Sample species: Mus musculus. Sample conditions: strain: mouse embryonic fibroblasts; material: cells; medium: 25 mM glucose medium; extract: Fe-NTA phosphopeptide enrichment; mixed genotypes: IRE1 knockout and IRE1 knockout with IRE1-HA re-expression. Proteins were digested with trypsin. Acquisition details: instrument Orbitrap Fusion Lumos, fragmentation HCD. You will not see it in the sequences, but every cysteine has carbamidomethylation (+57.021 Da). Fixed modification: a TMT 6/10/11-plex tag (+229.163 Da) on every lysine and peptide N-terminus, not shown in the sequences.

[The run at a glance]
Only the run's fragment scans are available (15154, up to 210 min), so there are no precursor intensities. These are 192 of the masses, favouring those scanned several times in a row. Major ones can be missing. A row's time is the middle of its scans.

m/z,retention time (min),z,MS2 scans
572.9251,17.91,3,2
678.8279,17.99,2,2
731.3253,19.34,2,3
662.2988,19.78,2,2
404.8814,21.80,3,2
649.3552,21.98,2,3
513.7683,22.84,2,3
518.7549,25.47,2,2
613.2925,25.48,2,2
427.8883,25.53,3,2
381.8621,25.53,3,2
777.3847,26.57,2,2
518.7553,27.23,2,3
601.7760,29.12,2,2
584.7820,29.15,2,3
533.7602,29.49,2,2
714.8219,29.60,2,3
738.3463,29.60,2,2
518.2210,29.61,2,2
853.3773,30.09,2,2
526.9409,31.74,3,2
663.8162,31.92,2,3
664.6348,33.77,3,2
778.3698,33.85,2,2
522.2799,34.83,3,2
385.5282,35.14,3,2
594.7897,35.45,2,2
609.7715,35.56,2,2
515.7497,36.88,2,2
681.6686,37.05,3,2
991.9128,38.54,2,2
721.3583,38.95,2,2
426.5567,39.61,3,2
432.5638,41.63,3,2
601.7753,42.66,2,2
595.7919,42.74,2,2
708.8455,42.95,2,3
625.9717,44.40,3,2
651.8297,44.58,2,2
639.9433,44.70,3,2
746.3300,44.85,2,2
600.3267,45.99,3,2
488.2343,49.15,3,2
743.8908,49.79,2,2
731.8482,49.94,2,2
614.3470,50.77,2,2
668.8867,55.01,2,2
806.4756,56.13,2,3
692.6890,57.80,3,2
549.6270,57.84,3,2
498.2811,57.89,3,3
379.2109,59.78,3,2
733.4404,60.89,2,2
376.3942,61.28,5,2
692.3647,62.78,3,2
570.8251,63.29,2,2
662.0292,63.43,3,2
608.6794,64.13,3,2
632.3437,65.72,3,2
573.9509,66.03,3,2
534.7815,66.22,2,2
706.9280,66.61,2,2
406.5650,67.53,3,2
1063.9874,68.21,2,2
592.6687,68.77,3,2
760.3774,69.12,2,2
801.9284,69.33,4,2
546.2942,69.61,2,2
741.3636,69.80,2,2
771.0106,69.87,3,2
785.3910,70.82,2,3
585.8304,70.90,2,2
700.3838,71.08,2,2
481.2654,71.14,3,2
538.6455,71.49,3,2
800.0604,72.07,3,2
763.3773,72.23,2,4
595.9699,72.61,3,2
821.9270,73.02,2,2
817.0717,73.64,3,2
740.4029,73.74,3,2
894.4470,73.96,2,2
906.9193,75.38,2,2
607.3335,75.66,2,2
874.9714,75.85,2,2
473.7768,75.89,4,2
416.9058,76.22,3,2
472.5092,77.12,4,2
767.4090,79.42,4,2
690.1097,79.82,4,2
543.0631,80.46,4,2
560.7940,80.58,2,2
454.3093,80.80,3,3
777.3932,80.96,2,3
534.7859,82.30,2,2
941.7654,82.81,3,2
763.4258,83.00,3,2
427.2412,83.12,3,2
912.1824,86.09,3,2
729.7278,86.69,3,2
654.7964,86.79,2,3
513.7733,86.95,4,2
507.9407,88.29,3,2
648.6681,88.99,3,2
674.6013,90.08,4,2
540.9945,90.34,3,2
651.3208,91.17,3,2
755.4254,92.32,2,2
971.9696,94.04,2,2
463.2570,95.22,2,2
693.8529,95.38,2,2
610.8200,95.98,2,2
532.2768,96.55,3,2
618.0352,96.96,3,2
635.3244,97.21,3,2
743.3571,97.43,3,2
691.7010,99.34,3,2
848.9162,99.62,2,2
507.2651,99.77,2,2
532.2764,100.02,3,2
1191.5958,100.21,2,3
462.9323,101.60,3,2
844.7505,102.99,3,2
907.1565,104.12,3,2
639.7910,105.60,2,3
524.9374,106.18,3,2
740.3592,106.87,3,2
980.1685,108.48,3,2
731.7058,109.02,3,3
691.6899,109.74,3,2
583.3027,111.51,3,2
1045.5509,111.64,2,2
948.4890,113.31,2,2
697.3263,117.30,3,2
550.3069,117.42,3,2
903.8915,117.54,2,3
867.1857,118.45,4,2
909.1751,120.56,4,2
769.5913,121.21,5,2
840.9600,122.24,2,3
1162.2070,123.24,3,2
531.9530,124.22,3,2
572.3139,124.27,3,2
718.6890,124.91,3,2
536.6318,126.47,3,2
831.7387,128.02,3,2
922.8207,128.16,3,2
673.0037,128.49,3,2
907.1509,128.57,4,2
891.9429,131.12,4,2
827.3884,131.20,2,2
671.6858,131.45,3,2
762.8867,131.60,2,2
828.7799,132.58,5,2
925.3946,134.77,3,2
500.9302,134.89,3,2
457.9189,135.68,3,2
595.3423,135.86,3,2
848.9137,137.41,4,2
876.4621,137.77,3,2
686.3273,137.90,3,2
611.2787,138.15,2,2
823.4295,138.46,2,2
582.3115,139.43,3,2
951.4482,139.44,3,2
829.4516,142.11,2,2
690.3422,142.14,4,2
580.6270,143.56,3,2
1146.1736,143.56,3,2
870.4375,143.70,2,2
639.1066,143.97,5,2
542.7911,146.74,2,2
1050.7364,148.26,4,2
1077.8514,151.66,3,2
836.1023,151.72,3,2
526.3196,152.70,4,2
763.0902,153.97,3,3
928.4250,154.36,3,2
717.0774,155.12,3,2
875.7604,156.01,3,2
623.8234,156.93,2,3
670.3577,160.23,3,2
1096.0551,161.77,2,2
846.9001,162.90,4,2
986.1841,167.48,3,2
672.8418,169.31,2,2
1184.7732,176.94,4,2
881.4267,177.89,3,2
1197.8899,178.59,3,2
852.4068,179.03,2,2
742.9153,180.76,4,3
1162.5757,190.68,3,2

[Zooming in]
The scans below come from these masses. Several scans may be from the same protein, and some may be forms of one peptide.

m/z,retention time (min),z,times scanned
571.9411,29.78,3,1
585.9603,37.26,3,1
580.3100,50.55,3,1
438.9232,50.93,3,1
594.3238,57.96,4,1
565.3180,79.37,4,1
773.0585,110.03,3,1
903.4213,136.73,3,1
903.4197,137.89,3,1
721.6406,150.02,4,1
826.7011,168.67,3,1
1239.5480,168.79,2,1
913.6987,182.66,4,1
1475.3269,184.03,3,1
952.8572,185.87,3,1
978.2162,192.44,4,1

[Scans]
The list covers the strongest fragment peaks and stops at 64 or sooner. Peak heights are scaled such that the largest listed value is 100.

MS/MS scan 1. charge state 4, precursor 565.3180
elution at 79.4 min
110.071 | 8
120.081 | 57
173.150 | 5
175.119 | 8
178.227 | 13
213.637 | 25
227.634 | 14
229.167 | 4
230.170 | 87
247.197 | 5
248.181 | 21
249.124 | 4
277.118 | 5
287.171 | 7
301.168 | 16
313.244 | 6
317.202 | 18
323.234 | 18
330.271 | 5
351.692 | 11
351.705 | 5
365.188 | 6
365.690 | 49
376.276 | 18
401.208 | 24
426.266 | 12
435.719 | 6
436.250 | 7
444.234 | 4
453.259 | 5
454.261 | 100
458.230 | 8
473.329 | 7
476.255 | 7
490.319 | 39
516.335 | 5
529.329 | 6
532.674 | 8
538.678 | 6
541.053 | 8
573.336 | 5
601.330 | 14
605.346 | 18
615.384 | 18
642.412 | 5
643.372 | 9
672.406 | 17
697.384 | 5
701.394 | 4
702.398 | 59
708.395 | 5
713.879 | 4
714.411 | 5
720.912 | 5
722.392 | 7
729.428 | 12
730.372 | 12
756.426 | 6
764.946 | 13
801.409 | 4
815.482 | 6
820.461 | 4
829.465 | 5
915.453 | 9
Sequence: SHFEANNGKLPDNK
Confidence: near certain, 99%
Protein: Leucine--tRNA ligase, cytoplasmic (Lars1, Q8BMJ2)
Peak assignments:
110.071,imm H
120.081,imm F
227.634,b2 2+
230.170,whole tag
249.124,internal FE-CO
277.118,internal FE
301.168,b3 2+
317.202,b1
351.705,y4 2+
365.690,b4 2+
376.276,y1
401.208,b5 2+
426.266,a2
436.250,b2-H2O
454.261,b2
458.230,b6 2+
490.319,y2
529.329,internal NGK
573.336,a3
601.330,b3
605.346,y3
615.384,y7 2+
642.412,internal NGKL
643.372,internal NNGK
672.406,y8 2+
702.398,y4
713.879,b9-NH3 2+
720.912,y9-NH3 2+
722.392,b9 2+
729.428,y9 2+
730.372,b4
756.426,y10-NH3 2+
764.946,y10 2+
801.409,b5
815.482,y5
820.461,y11-H2O 2+
829.465,y11 2+
915.453,b6

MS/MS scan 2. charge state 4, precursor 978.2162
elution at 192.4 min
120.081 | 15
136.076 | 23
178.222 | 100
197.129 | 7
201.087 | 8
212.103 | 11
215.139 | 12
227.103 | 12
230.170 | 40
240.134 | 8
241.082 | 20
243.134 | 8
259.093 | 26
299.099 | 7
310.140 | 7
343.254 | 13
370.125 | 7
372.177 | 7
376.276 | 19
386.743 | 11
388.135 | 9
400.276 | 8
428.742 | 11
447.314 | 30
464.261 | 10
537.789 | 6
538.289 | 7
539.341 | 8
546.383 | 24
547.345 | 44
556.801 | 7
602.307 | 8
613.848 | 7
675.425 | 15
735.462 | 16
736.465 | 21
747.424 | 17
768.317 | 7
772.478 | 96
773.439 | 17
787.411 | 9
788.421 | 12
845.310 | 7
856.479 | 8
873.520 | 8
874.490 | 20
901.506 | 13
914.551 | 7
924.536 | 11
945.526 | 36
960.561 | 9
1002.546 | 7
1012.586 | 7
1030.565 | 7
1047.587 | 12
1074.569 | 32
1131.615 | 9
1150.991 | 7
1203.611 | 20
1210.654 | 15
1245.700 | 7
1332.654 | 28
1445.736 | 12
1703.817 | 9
Sequence: IGFPETAEEELEEIASENSDS(ph)IYSSTPEVKA
Confidence: long shot, 35%
Also possible: IGFPETAEEELEEIAS(ph)ENSDSIYSSTPEVKA, long shot, 30%; IGFPETAEEELEEIASENS(ph)DSIYSSTPEVKA, long shot, 30%
The fragments leave the site open.
Protein: Serine-threonine kinase receptor-associated protein (Strap, Q9Z1Z2)
Peak assignments under the best match:
120.081,imm F
136.076,imm Y
201.087,internal AE
215.139,internal EL-CO
227.103,internal PE
230.170,whole tag
241.082,internal EE-H2O
243.134,internal EL
259.093,internal EE
343.254,b1
370.125,internal EEE-H2O
372.177,internal EEL
386.743,y5 2+
388.135,internal EEE
400.276,b2
447.314,y2
546.383,y3
547.345,b3
675.425,y4
772.478,y5
773.439,b5
856.479,b6-H2O
873.520,y6
874.490,b6
945.526,b7
960.561,y7
1030.565,y8-NH3
1047.587,y8
1074.569,b8
1203.611,b9
1210.654,y9
1332.654,b10
1445.736,b11
1703.817,b13

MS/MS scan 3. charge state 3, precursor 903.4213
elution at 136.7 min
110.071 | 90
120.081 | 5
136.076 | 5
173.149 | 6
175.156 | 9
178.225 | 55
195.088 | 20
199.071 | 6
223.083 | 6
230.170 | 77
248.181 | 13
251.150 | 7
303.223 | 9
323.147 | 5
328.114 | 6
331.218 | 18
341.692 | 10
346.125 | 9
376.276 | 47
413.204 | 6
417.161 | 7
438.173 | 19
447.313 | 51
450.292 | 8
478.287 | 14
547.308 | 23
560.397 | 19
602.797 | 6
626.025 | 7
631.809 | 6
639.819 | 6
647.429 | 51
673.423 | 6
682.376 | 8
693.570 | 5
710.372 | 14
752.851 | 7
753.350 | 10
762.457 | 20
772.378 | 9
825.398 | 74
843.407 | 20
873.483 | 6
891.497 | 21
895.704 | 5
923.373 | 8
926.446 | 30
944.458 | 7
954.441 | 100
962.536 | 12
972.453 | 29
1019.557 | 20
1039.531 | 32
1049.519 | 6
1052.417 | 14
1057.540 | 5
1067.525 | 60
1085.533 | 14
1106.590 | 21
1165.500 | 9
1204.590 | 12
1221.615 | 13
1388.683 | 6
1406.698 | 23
Sequence: TFS(ph)YDEIHGQDSGAEDSIAK
Confidence: near certain, 99%
Protein: Chromosome-associated kinesin KIF4 (Kif4, P33174)
Peak assignments:
110.071,imm H
120.081,imm F
136.076,imm Y
195.088,internal HG
230.170,whole tag
251.150,internal IH
303.223,a1
323.147,internal HGQ
331.218,b1
376.276,y1
438.173,internal HGQD
447.313,y2
450.292,a2
478.287,b2
547.308,b3-H3PO4
560.397,y3
602.797,b8-H3PO4 2+
647.429,y4
710.372,b4-H3PO4
752.851,b11-H3PO4 2+
753.350,b11-H3PO4 2+ 13C
762.457,y5
772.378,y13 2+
825.398,b5-H3PO4
873.483,y6-H2O
891.497,y6
923.373,b5
954.441,b6-H3PO4
962.536,y7
1019.557,y8
1052.417,b6
1067.525,b7-H3PO4
1106.590,y9
1165.500,b7
1204.590,b8-H3PO4
1221.615,y10
1388.683,y12-H2O
1406.698,y12

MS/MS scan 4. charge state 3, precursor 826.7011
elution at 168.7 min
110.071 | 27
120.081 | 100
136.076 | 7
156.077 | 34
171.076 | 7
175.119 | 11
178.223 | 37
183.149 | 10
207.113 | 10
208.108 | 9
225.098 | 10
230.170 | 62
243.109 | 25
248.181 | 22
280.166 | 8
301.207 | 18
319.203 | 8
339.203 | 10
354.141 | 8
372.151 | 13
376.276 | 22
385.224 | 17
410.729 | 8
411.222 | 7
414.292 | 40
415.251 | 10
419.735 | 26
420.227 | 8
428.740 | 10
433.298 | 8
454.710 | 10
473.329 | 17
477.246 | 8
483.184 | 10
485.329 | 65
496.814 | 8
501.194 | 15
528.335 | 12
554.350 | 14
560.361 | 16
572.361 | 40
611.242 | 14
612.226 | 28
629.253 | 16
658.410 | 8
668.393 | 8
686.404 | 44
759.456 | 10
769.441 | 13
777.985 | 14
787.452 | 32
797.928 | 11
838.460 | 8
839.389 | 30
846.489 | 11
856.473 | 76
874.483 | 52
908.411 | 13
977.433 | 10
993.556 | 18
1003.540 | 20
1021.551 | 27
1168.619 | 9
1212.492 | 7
Sequence: ALASNTSFFSGCS(ph)PIQEESH
Confidence: likely, 75%
Also possible: ALASNTSFFS(ph)GCSPIQEESH, long shot, 20%
The fragments leave the site open.
Protein: Chromosome-associated kinesin KIF4 (Kif4, P33174)
Peak assignments under the best match:
110.071,imm H
120.081,imm F
156.077,y1
225.098,y2-H2O
230.170,whole tag
243.109,y2
301.207,b1
339.203,internal PIQ
354.141,y3-H2O
372.151,y3
414.292,b2
454.710,y8-H3PO4 2+
483.184,y4-H2O
485.329,b3
501.194,y4
554.350,b4-H2O
572.361,b4
611.242,y5-H2O
612.226,y10 2+
629.253,y5
658.410,a5
668.393,b5-H2O
686.404,b5
759.456,a6
769.441,b6-H2O
787.452,b6
839.389,y7
846.489,a7
856.473,b7-H2O
874.483,b7
908.411,y8-H3PO4
993.556,a8
1003.540,b8-H2O
1021.551,b8
1168.619,b9
1212.492,y11-H3PO4

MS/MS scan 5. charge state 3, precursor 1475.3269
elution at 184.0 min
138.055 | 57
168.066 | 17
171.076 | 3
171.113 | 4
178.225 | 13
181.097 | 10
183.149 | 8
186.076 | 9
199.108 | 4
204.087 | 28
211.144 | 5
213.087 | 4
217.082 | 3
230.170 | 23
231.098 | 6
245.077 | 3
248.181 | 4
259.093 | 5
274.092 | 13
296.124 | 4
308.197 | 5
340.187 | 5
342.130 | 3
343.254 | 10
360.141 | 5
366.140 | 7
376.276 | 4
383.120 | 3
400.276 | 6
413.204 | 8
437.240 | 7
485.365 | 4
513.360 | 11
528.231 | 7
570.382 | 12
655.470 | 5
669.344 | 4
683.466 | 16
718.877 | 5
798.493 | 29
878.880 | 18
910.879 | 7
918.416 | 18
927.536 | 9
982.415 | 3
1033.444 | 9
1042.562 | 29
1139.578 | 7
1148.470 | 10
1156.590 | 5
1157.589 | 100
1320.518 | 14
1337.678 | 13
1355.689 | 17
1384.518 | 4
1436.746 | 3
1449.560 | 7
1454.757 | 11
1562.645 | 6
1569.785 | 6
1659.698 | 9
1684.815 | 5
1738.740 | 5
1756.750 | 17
Sequence: LGLGIDEDDPTVDDTSAAVTEEMPPLEGDDDTSRM(ox)EEVD
Confidence: very likely, 90%
Protein: Heat shock protein HSP 90-alpha (Hsp90aa1, P07901)
Peak assignments:
171.113,internal GL
181.097,internal PT-H2O
183.149,internal PL-CO
199.108,internal PT
211.144,internal PL
213.087,internal DP
217.082,internal DT
230.170,whole tag
231.098,internal TE
245.077,internal DE
259.093,internal EE
308.197,internal PPL
340.187,internal PLE
342.130,internal TEE-H2O
343.254,b1
360.141,internal TEE
400.276,b2
413.204,internal DPTV
437.240,internal PPLE
485.365,a3
513.360,b3
528.231,internal PTVDD
570.382,b4
655.470,a5
683.466,b5
798.493,b6
878.880,y16-CH4SO 2+
910.879,y16 2+
918.416,y8-CH4SO
927.536,b7
982.415,y8
1033.444,y9-CH4SO
1042.562,b8
1139.578,b9-H2O
1148.470,y10-CH4SO
1157.589,b9
1320.518,y12-CH4SO
1337.678,b11-H2O
1355.689,b11
1384.518,y12
1436.746,b12-H2O
1449.560,y13-CH4SO
1454.757,b12
1562.645,y14-CH4SO
1569.785,b13
1659.698,y15-CH4SO
1684.815,b14
1756.750,y16-CH4SO

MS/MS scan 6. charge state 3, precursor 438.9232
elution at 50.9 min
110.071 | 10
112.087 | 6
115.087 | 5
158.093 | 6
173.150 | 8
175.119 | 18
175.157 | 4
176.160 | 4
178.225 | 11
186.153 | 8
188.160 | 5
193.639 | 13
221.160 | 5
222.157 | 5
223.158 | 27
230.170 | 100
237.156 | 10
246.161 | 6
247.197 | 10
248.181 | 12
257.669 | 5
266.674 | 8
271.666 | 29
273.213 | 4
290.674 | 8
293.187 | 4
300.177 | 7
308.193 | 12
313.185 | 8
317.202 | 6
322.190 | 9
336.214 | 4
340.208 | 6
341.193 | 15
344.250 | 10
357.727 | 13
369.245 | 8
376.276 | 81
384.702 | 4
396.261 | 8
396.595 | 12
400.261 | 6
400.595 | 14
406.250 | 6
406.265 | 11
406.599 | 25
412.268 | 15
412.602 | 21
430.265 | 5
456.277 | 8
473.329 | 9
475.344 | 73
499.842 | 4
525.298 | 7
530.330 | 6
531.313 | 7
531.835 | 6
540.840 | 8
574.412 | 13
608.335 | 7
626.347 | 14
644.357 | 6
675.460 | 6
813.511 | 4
Sequence: RSS(ph)TVVK
Confidence: very likely, 95%
Protein: Serine/threonine-protein kinase D3 (Prkd3, Q8K1Y2)
Peak assignments:
112.087,imm R-NH3
193.639,b1 2+
230.170,whole tag
237.156,b2 2+
271.666,b3-H3PO4 2+
322.190,b4-H3PO4 2+
376.276,y1
406.265,precursor-H3PO4 3+
456.277,b2-NH3
475.344,y2
574.412,y3
675.460,y4

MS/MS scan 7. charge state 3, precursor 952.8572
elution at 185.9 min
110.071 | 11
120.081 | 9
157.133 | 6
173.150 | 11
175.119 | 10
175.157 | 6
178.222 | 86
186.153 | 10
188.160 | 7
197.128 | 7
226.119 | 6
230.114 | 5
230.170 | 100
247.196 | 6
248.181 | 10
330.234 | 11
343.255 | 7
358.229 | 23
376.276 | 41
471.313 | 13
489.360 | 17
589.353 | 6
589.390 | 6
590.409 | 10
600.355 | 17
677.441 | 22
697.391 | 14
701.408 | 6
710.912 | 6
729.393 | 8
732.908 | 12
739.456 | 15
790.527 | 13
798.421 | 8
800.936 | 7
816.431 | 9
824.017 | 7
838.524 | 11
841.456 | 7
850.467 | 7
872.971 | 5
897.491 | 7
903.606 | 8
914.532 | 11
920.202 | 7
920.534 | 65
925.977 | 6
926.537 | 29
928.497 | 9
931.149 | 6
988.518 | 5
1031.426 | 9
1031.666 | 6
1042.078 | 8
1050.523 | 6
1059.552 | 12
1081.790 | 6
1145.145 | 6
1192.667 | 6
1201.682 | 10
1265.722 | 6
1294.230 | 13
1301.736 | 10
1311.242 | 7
Sequence: QLEESVS(ph)EKEQQLLSTLK
Confidence: likely, 75%
Also possible: QLEES(ph)VSEKEQQLLSTLK, long shot, 25%
The fragments leave the site open.
Protein: Chromosome-associated kinesin KIF4 (Kif4, P33174)
Peak assignments under the best match:
230.170,whole tag
330.234,a1
358.229,b1
376.276,y1
471.313,b2
489.360,y2
590.409,y3
600.355,b3
677.441,y4
701.408,a4
729.393,b4
790.527,y5
798.421,b5-H2O
816.431,b5
897.491,b6-H2O
903.606,y6
920.202,precursor-H3PO4 3+
928.497,b12-H3PO4 2+
1031.666,y7

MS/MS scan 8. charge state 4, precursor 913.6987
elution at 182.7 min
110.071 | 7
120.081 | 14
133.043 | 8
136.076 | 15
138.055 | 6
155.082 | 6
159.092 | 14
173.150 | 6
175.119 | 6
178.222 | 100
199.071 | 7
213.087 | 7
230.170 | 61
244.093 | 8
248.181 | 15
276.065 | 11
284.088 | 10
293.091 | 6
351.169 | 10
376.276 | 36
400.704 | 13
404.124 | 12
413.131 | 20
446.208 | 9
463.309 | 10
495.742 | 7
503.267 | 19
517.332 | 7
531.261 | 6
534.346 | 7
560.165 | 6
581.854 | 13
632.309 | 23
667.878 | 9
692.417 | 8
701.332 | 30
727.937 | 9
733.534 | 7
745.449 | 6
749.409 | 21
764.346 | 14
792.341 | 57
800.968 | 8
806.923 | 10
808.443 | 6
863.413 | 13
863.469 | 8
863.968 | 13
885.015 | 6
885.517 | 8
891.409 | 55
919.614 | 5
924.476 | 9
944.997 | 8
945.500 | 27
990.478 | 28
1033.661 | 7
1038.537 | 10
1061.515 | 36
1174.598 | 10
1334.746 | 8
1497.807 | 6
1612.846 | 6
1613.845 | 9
Sequence: SADECVVALCDQWYLDYGDENWKK
Confidence: near certain, 99%
Protein: Leucine--tRNA ligase, cytoplasmic (Lars1, Q8BMJ2)
Peak assignments:
133.043,imm C(cam)
136.076,imm Y
159.092,imm W
230.170,whole tag
244.093,internal DQ
276.065,internal CD
376.276,y1
404.124,internal CDQ
503.267,b3
517.332,y4 2+
581.854,y5 2+
632.309,b4
667.878,y7 2+
733.534,y2
749.409,y8 2+
764.346,a5
792.341,b5
806.923,y9 2+
863.413,a6
863.469,y10 2+
863.968,y10 2+ 13C
891.409,b6
919.614,y3
944.997,y11 2+
990.478,b7
1033.661,y4
1061.515,b8
1174.598,b9
1334.746,y7
1497.807,y8
1612.846,y9
1613.845,y9 13C

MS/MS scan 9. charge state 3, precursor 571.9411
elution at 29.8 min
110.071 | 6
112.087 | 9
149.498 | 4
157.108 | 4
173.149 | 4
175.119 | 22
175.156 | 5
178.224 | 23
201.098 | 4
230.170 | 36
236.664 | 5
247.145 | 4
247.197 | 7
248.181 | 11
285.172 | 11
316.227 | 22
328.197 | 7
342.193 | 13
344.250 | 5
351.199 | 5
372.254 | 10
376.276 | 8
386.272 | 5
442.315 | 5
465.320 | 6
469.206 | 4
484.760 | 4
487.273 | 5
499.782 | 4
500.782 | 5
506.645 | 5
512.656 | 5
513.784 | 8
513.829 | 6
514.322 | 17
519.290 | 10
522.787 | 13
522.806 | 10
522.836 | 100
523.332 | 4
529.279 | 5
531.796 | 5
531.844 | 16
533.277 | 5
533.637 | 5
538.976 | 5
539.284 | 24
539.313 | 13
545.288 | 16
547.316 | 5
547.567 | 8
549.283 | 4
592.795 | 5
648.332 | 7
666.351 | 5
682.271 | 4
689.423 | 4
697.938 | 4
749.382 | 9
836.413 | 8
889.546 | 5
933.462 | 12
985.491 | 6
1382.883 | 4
Sequence: RNS(ph)NPSTESVSAR
Confidence: near certain, 99%
Protein: Uncharacterized protein C4orf54 homolog (E0CYV9)
Peak assignments:
112.087,imm R-NH3
157.108,y1-H2O
175.119,y1
230.170,whole tag
285.172,b3-H3PO4 2+
342.193,b4-H3PO4 2+
386.272,b1
484.760,b7-H3PO4 2+
519.290,y5
539.284,precursor-H3PO4 3+
549.283,b8-H3PO4 2+
592.795,b9-H3PO4 2+
648.332,y6
749.382,y7
836.413,y8
933.462,y9

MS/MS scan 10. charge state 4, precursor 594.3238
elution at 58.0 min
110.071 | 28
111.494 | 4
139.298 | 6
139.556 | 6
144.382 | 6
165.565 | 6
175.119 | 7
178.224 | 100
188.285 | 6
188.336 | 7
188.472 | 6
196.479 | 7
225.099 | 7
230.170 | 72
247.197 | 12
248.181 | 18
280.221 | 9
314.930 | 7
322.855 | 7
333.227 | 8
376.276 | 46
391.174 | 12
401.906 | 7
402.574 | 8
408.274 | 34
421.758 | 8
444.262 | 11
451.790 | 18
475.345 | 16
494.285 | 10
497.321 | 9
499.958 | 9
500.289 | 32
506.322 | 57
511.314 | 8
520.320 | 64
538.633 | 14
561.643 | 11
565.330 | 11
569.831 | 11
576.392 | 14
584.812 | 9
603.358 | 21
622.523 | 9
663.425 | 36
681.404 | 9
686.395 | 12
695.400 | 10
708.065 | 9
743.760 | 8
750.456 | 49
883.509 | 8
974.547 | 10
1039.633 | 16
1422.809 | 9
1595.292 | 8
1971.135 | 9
Sequence: KIDSHPS(ph)PSHSSTVK
Confidence: near certain, 99%
Protein: THO complex subunit 2 (Thoc2, B1AZI6)
Peak assignments:
110.071,imm H
225.099,internal SH
230.170,whole tag
376.276,y1
408.274,b3 2+
444.262,y6 2+
451.790,b4 2+
475.345,y2
511.314,b5-H2O 2+
520.320,b5 2+
569.831,precursor-H3PO4 4+
576.392,y3
603.358,b7-H3PO4 2+
663.425,y4
695.400,b9-H3PO4 2+
750.456,y5
974.547,y7
1039.633,b5

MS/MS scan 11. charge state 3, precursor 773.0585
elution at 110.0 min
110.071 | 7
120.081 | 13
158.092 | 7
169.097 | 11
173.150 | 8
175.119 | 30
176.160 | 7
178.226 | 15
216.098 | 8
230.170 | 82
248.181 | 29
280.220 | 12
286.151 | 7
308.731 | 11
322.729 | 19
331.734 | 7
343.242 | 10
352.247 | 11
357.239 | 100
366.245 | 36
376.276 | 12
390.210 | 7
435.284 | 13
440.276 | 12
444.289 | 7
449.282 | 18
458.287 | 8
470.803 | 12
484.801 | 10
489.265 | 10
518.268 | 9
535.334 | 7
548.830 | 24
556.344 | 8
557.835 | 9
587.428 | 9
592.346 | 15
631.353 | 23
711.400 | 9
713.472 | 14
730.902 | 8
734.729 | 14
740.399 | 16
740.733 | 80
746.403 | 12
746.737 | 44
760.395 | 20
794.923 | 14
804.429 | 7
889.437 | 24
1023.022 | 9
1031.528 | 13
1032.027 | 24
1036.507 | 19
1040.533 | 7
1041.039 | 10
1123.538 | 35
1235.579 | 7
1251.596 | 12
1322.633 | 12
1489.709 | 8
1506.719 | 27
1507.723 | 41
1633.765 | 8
Sequence: KGS(ph)PSAQSFEELQSQR
Confidence: near certain, 98%
Protein: Twist-related protein 2 (Twist2, Q9D030)
Peak assignments:
120.081,imm F
158.092,y1-NH3
175.119,y1
216.098,internal QS
230.170,whole tag
286.151,y2-NH3
322.729,b2 2+
357.239,b3-H3PO4 2+
390.210,y3
449.282,b5-H3PO4 2+
484.801,b6-H3PO4 2+
489.265,b5-H2O 2+
518.268,y4
548.830,b7-H3PO4 2+
587.428,b1
592.346,b8-H3PO4 2+
631.353,y5
713.472,b3-H3PO4
740.399,precursor-H3PO4 3+
760.395,y6
794.923,b11-H3PO4 2+
889.437,y7
1036.507,y8
1123.538,y9
1251.596,y10
1322.633,y11
1506.719,y13
1507.723,y13 13C

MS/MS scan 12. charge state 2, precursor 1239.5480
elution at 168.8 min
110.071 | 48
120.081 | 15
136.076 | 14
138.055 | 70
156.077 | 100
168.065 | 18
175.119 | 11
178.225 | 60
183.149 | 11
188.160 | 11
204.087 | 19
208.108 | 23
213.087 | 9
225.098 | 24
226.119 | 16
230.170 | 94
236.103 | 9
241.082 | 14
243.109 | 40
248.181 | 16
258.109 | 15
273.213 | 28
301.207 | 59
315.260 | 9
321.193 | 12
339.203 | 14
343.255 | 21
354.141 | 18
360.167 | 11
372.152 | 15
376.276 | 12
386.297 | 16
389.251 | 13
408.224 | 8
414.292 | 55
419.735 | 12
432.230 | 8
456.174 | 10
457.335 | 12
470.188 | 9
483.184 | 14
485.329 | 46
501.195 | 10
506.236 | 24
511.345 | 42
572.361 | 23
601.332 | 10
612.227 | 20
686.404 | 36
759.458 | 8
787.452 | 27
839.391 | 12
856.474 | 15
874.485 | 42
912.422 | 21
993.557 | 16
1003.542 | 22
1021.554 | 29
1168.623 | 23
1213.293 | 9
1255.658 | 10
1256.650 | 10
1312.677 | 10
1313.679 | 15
Sequence: ALASNTSFFSGCS(ph)PIQEESH
Confidence: very likely, 95%
Protein: Chromosome-associated kinesin KIF4 (Kif4, P33174)
Peak assignments:
110.071,imm H
120.081,imm F
156.077,y1
225.098,y2-H2O
230.170,whole tag
243.109,y2
258.109,internal QE
273.213,a1
301.207,b1
339.203,internal PIQ
354.141,y3-H2O
372.152,y3
386.297,a2
414.292,b2
457.335,a3
483.184,y4-H2O
485.329,b3
501.195,y4
572.361,b4
612.227,y10 2+
686.404,b5
759.458,a6
787.452,b6
839.391,y7
856.474,b7-H2O
874.485,b7
993.557,a8
1003.542,b8-H2O
1021.554,b8
1168.623,b9
1255.658,b10
1312.677,b11
1313.679,b11 13C

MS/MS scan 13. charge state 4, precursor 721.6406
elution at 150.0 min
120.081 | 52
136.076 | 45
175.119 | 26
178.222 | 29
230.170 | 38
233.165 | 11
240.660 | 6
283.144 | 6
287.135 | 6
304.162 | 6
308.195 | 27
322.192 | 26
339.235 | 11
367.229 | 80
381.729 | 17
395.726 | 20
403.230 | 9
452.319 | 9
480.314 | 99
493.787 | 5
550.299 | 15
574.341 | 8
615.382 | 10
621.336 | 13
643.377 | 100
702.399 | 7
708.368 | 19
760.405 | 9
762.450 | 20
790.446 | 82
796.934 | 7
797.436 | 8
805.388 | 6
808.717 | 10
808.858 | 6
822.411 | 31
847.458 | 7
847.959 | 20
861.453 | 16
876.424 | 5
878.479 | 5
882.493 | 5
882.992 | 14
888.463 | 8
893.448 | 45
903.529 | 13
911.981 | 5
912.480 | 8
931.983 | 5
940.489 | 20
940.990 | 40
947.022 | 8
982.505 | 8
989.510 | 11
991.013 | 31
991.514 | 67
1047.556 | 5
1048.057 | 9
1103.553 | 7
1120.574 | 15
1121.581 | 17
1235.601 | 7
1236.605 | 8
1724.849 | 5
Sequence: HIYFITGETKDQVANSAFVER
Confidence: near certain, 99%
Protein: Heat shock protein HSP 90-alpha (Hsp90aa1, P07901)
Peak assignments:
120.081,imm F
136.076,imm Y
175.119,y1
230.170,whole tag
240.660,b2 2+
287.135,y2-NH3
304.162,y2
322.192,b3 2+
339.235,a1
367.229,b1
395.726,b4 2+
403.230,y3
452.319,a2
480.314,b2
493.787,b6-H2O 2+
550.299,y4
574.341,internal TKD
615.382,a3
621.336,y5
643.377,b3
702.399,internal TKDQ
708.368,y6
762.450,a4
790.446,b4
796.934,y12 2+
797.436,y12 2+ 13C
805.388,y7-NH3
822.411,y7
847.458,y13 2+
876.424,y8-NH3
882.493,b11 2+
893.448,y8
903.529,b5
911.981,y14 2+
912.480,y14 2+ 13C
931.983,y15-NH3 2+
940.489,y15 2+
940.990,y15 2+ 13C
982.505,y16-NH3 2+
991.013,y16 2+
991.514,y16 2+ 13C
1047.556,y17 2+
1048.057,y17 2+ 13C
1103.553,y10-NH3
1120.574,y10
1121.581,y10 13C
1235.601,y11
1236.605,y11 13C

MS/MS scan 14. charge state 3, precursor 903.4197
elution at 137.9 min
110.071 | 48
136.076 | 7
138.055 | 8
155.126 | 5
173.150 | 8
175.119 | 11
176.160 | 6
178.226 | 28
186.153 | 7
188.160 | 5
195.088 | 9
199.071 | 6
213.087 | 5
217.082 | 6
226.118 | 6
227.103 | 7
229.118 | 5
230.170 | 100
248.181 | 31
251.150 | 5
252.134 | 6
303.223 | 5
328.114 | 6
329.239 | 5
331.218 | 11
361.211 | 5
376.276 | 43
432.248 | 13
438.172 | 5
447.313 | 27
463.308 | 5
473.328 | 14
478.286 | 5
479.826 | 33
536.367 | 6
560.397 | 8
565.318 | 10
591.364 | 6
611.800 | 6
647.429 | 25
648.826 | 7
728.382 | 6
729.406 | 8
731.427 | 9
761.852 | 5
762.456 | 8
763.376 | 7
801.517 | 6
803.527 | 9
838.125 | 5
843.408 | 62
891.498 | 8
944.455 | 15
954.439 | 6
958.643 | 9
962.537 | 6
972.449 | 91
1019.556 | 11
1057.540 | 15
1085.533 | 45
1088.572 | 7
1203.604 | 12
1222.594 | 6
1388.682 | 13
The same precursor as scan 3. A modification may sit on another residue here, which would move the fragments between the two sites. Shared peaks include scan 3's y1, y2, y3, y4, y5, y6, y7 and y8.
Sequence: TFSYDEIHGQDS(ph)GAEDSIAK
Confidence: near certain, 99%
Protein: Chromosome-associated kinesin KIF4 (Kif4, P33174)
Peak assignments:
110.071,imm H
136.076,imm Y
195.088,internal HG
230.170,whole tag
251.150,internal IH
303.223,a1
331.218,b1
376.276,y1
438.172,internal HGQD
447.313,y2
478.286,b2
560.397,y3
565.318,b3
611.800,b8 2+
647.429,y4
728.382,b4
761.852,b11 2+
762.456,y5
763.376,y13-H3PO4 2+
843.408,b5
891.498,y6
944.455,a6
954.439,b6-H2O
962.537,y7
972.449,b6
1019.556,y8
1057.540,a7
1085.533,b7
1088.572,y9-H3PO4
1203.604,y10-H3PO4
1222.594,b8
1388.682,y12-H3PO4

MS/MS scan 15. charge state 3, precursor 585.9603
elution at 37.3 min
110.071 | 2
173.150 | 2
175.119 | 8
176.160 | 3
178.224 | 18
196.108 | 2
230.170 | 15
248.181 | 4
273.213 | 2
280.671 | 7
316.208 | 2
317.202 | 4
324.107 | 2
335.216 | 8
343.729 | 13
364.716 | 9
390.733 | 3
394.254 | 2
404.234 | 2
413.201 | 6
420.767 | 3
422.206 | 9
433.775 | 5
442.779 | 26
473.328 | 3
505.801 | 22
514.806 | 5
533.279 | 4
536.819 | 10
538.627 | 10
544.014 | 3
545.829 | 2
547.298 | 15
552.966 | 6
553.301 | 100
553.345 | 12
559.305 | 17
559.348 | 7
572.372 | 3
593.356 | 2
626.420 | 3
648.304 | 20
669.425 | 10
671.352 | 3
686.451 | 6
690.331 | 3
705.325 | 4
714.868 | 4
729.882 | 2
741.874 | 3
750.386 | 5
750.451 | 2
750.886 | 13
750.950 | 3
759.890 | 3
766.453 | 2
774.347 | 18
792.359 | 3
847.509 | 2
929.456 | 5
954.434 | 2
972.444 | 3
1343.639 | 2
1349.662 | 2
Sequence: SSEDGS(ph)PTPGKR
Confidence: likely, 75%
Also possible: SSEDGSPT(ph)PGKR, long shot, 25%
The fragments leave the site open.
Protein: Twist-related protein 2 (Twist2, Q9D030)
Peak assignments under the best match:
175.119,y1
230.170,whole tag
317.202,b1
335.216,y4-NH3 2+
343.729,y4 2+
394.254,y5 2+
404.234,b2
433.775,y6-H2O 2+
442.779,y6 2+
505.801,y8-H3PO4 2+
533.279,b3
553.301,precursor-H3PO4 3+
572.372,y3-NH3
648.304,b4
669.425,y4-NH3
671.352,y11-H3PO4 2+
686.451,y4
705.325,b5
774.347,b6-H3PO4
972.444,b8-H3PO4

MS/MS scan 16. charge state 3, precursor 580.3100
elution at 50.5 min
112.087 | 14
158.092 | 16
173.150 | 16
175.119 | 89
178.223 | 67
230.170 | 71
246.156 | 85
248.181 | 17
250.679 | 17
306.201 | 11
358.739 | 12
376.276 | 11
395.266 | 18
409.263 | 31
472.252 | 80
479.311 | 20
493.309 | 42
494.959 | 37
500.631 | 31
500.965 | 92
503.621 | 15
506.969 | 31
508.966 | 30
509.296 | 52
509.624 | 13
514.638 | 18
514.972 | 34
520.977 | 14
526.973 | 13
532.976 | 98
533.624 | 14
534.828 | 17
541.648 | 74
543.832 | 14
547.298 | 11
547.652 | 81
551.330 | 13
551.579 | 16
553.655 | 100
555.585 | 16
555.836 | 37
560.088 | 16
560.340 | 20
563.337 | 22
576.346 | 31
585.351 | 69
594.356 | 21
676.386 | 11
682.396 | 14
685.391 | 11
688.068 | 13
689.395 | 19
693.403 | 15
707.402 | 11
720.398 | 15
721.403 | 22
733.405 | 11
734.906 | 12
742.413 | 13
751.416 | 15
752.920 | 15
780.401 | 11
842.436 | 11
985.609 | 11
Sequence: EKTPATT(ph)PEAR
Confidence: likely, 75%
Also possible: EKTPAT(ph)TPEAR, long shot, 25%
The fragments leave the site open.
Protein: THO complex subunit 2 (Thoc2, B1AZI6)
Peak assignments under the best match:
112.087,imm R-NH3
158.092,y1-NH3
175.119,y1
230.170,whole tag
246.156,y2
358.739,b2 2+
409.263,b3 2+
472.252,y4
493.309,b5 2+
534.828,b6-H2O 2+
543.832,b6 2+
547.652,precursor-H3PO4 3+
585.351,b7-H3PO4 2+
985.609,b5

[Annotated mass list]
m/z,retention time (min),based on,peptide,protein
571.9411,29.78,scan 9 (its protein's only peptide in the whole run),RNS(ph)NPSTESVSAR,Uncharacterized protein C4orf54 homolog (E0CYV9) (rests on one peptide)
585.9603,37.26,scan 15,SSEDGS(ph)PTPGKR (site uncertain),Twist2
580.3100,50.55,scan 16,EKTPATT(ph)PEAR (site uncertain),Thoc2
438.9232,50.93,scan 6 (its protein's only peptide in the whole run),RSS(ph)TVVK,Prkd3 (rests on one peptide)
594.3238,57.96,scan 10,KIDSHPS(ph)PSHSSTVK,Thoc2
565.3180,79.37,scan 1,SHFEANNGKLPDNK,Lars1
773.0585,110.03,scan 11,KGS(ph)PSAQSFEELQSQR,Twist2
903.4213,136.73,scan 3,TFS(ph)YDEIHGQDSGAEDSIAK,Kif4
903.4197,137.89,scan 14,TFSYDEIHGQDS(ph)GAEDSIAK,Kif4
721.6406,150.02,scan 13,HIYFITGETKDQVANSAFVER,Hsp90aa1
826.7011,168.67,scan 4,ALASNTSFFSGCS(ph)PIQEESH (site uncertain),Kif4
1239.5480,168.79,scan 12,ALASNTSFFSGCS(ph)PIQEESH,Kif4
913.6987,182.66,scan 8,SADECVVALCDQWYLDYGDENWKK,Lars1
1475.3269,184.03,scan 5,LGLGIDEDDPTVDDTSAAVTEEMPPLEGDDDTSRM(ox)EEVD,Hsp90aa1
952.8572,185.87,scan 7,QLEESVS(ph)EKEQQLLSTLK (site uncertain),Kif4
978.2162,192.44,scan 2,IGFPETAEEELEEIASENSDS(ph)IYSSTPEVKA (site uncertain),Strap

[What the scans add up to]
- Scans 1 and 8: 2 peptides of Leucine--tRNA ligase, cytoplasmic (Lars1, Q8BMJ2). These scans cover residues 520-543 and 959-972 of its 1178 residues.
- Scans 3, 4, 7, 12 and 14: 3 peptides of Chromosome-associated kinesin KIF4 (Kif4, P33174). These scans cover residues 800-819, 948-965 and 1212-1231 of its 1231 residues.
- Scans 5 and 13: 2 peptides of Heat shock protein HSP 90-alpha (Hsp90aa1, P07901). These scans cover residues 491-511 and 695-733 of its 733 residues.
- Scans 10 and 16: 2 peptides of THO complex subunit 2 (Thoc2, B1AZI6). These scans cover residues 1283-1293 and 1411-1425 of its 1594 residues.
- Scans 11 and 15: 2 peptides of Twist-related protein 2 (Twist2, Q9D030). These scans cover residues 39-50 and 53-68 of its 160 residues.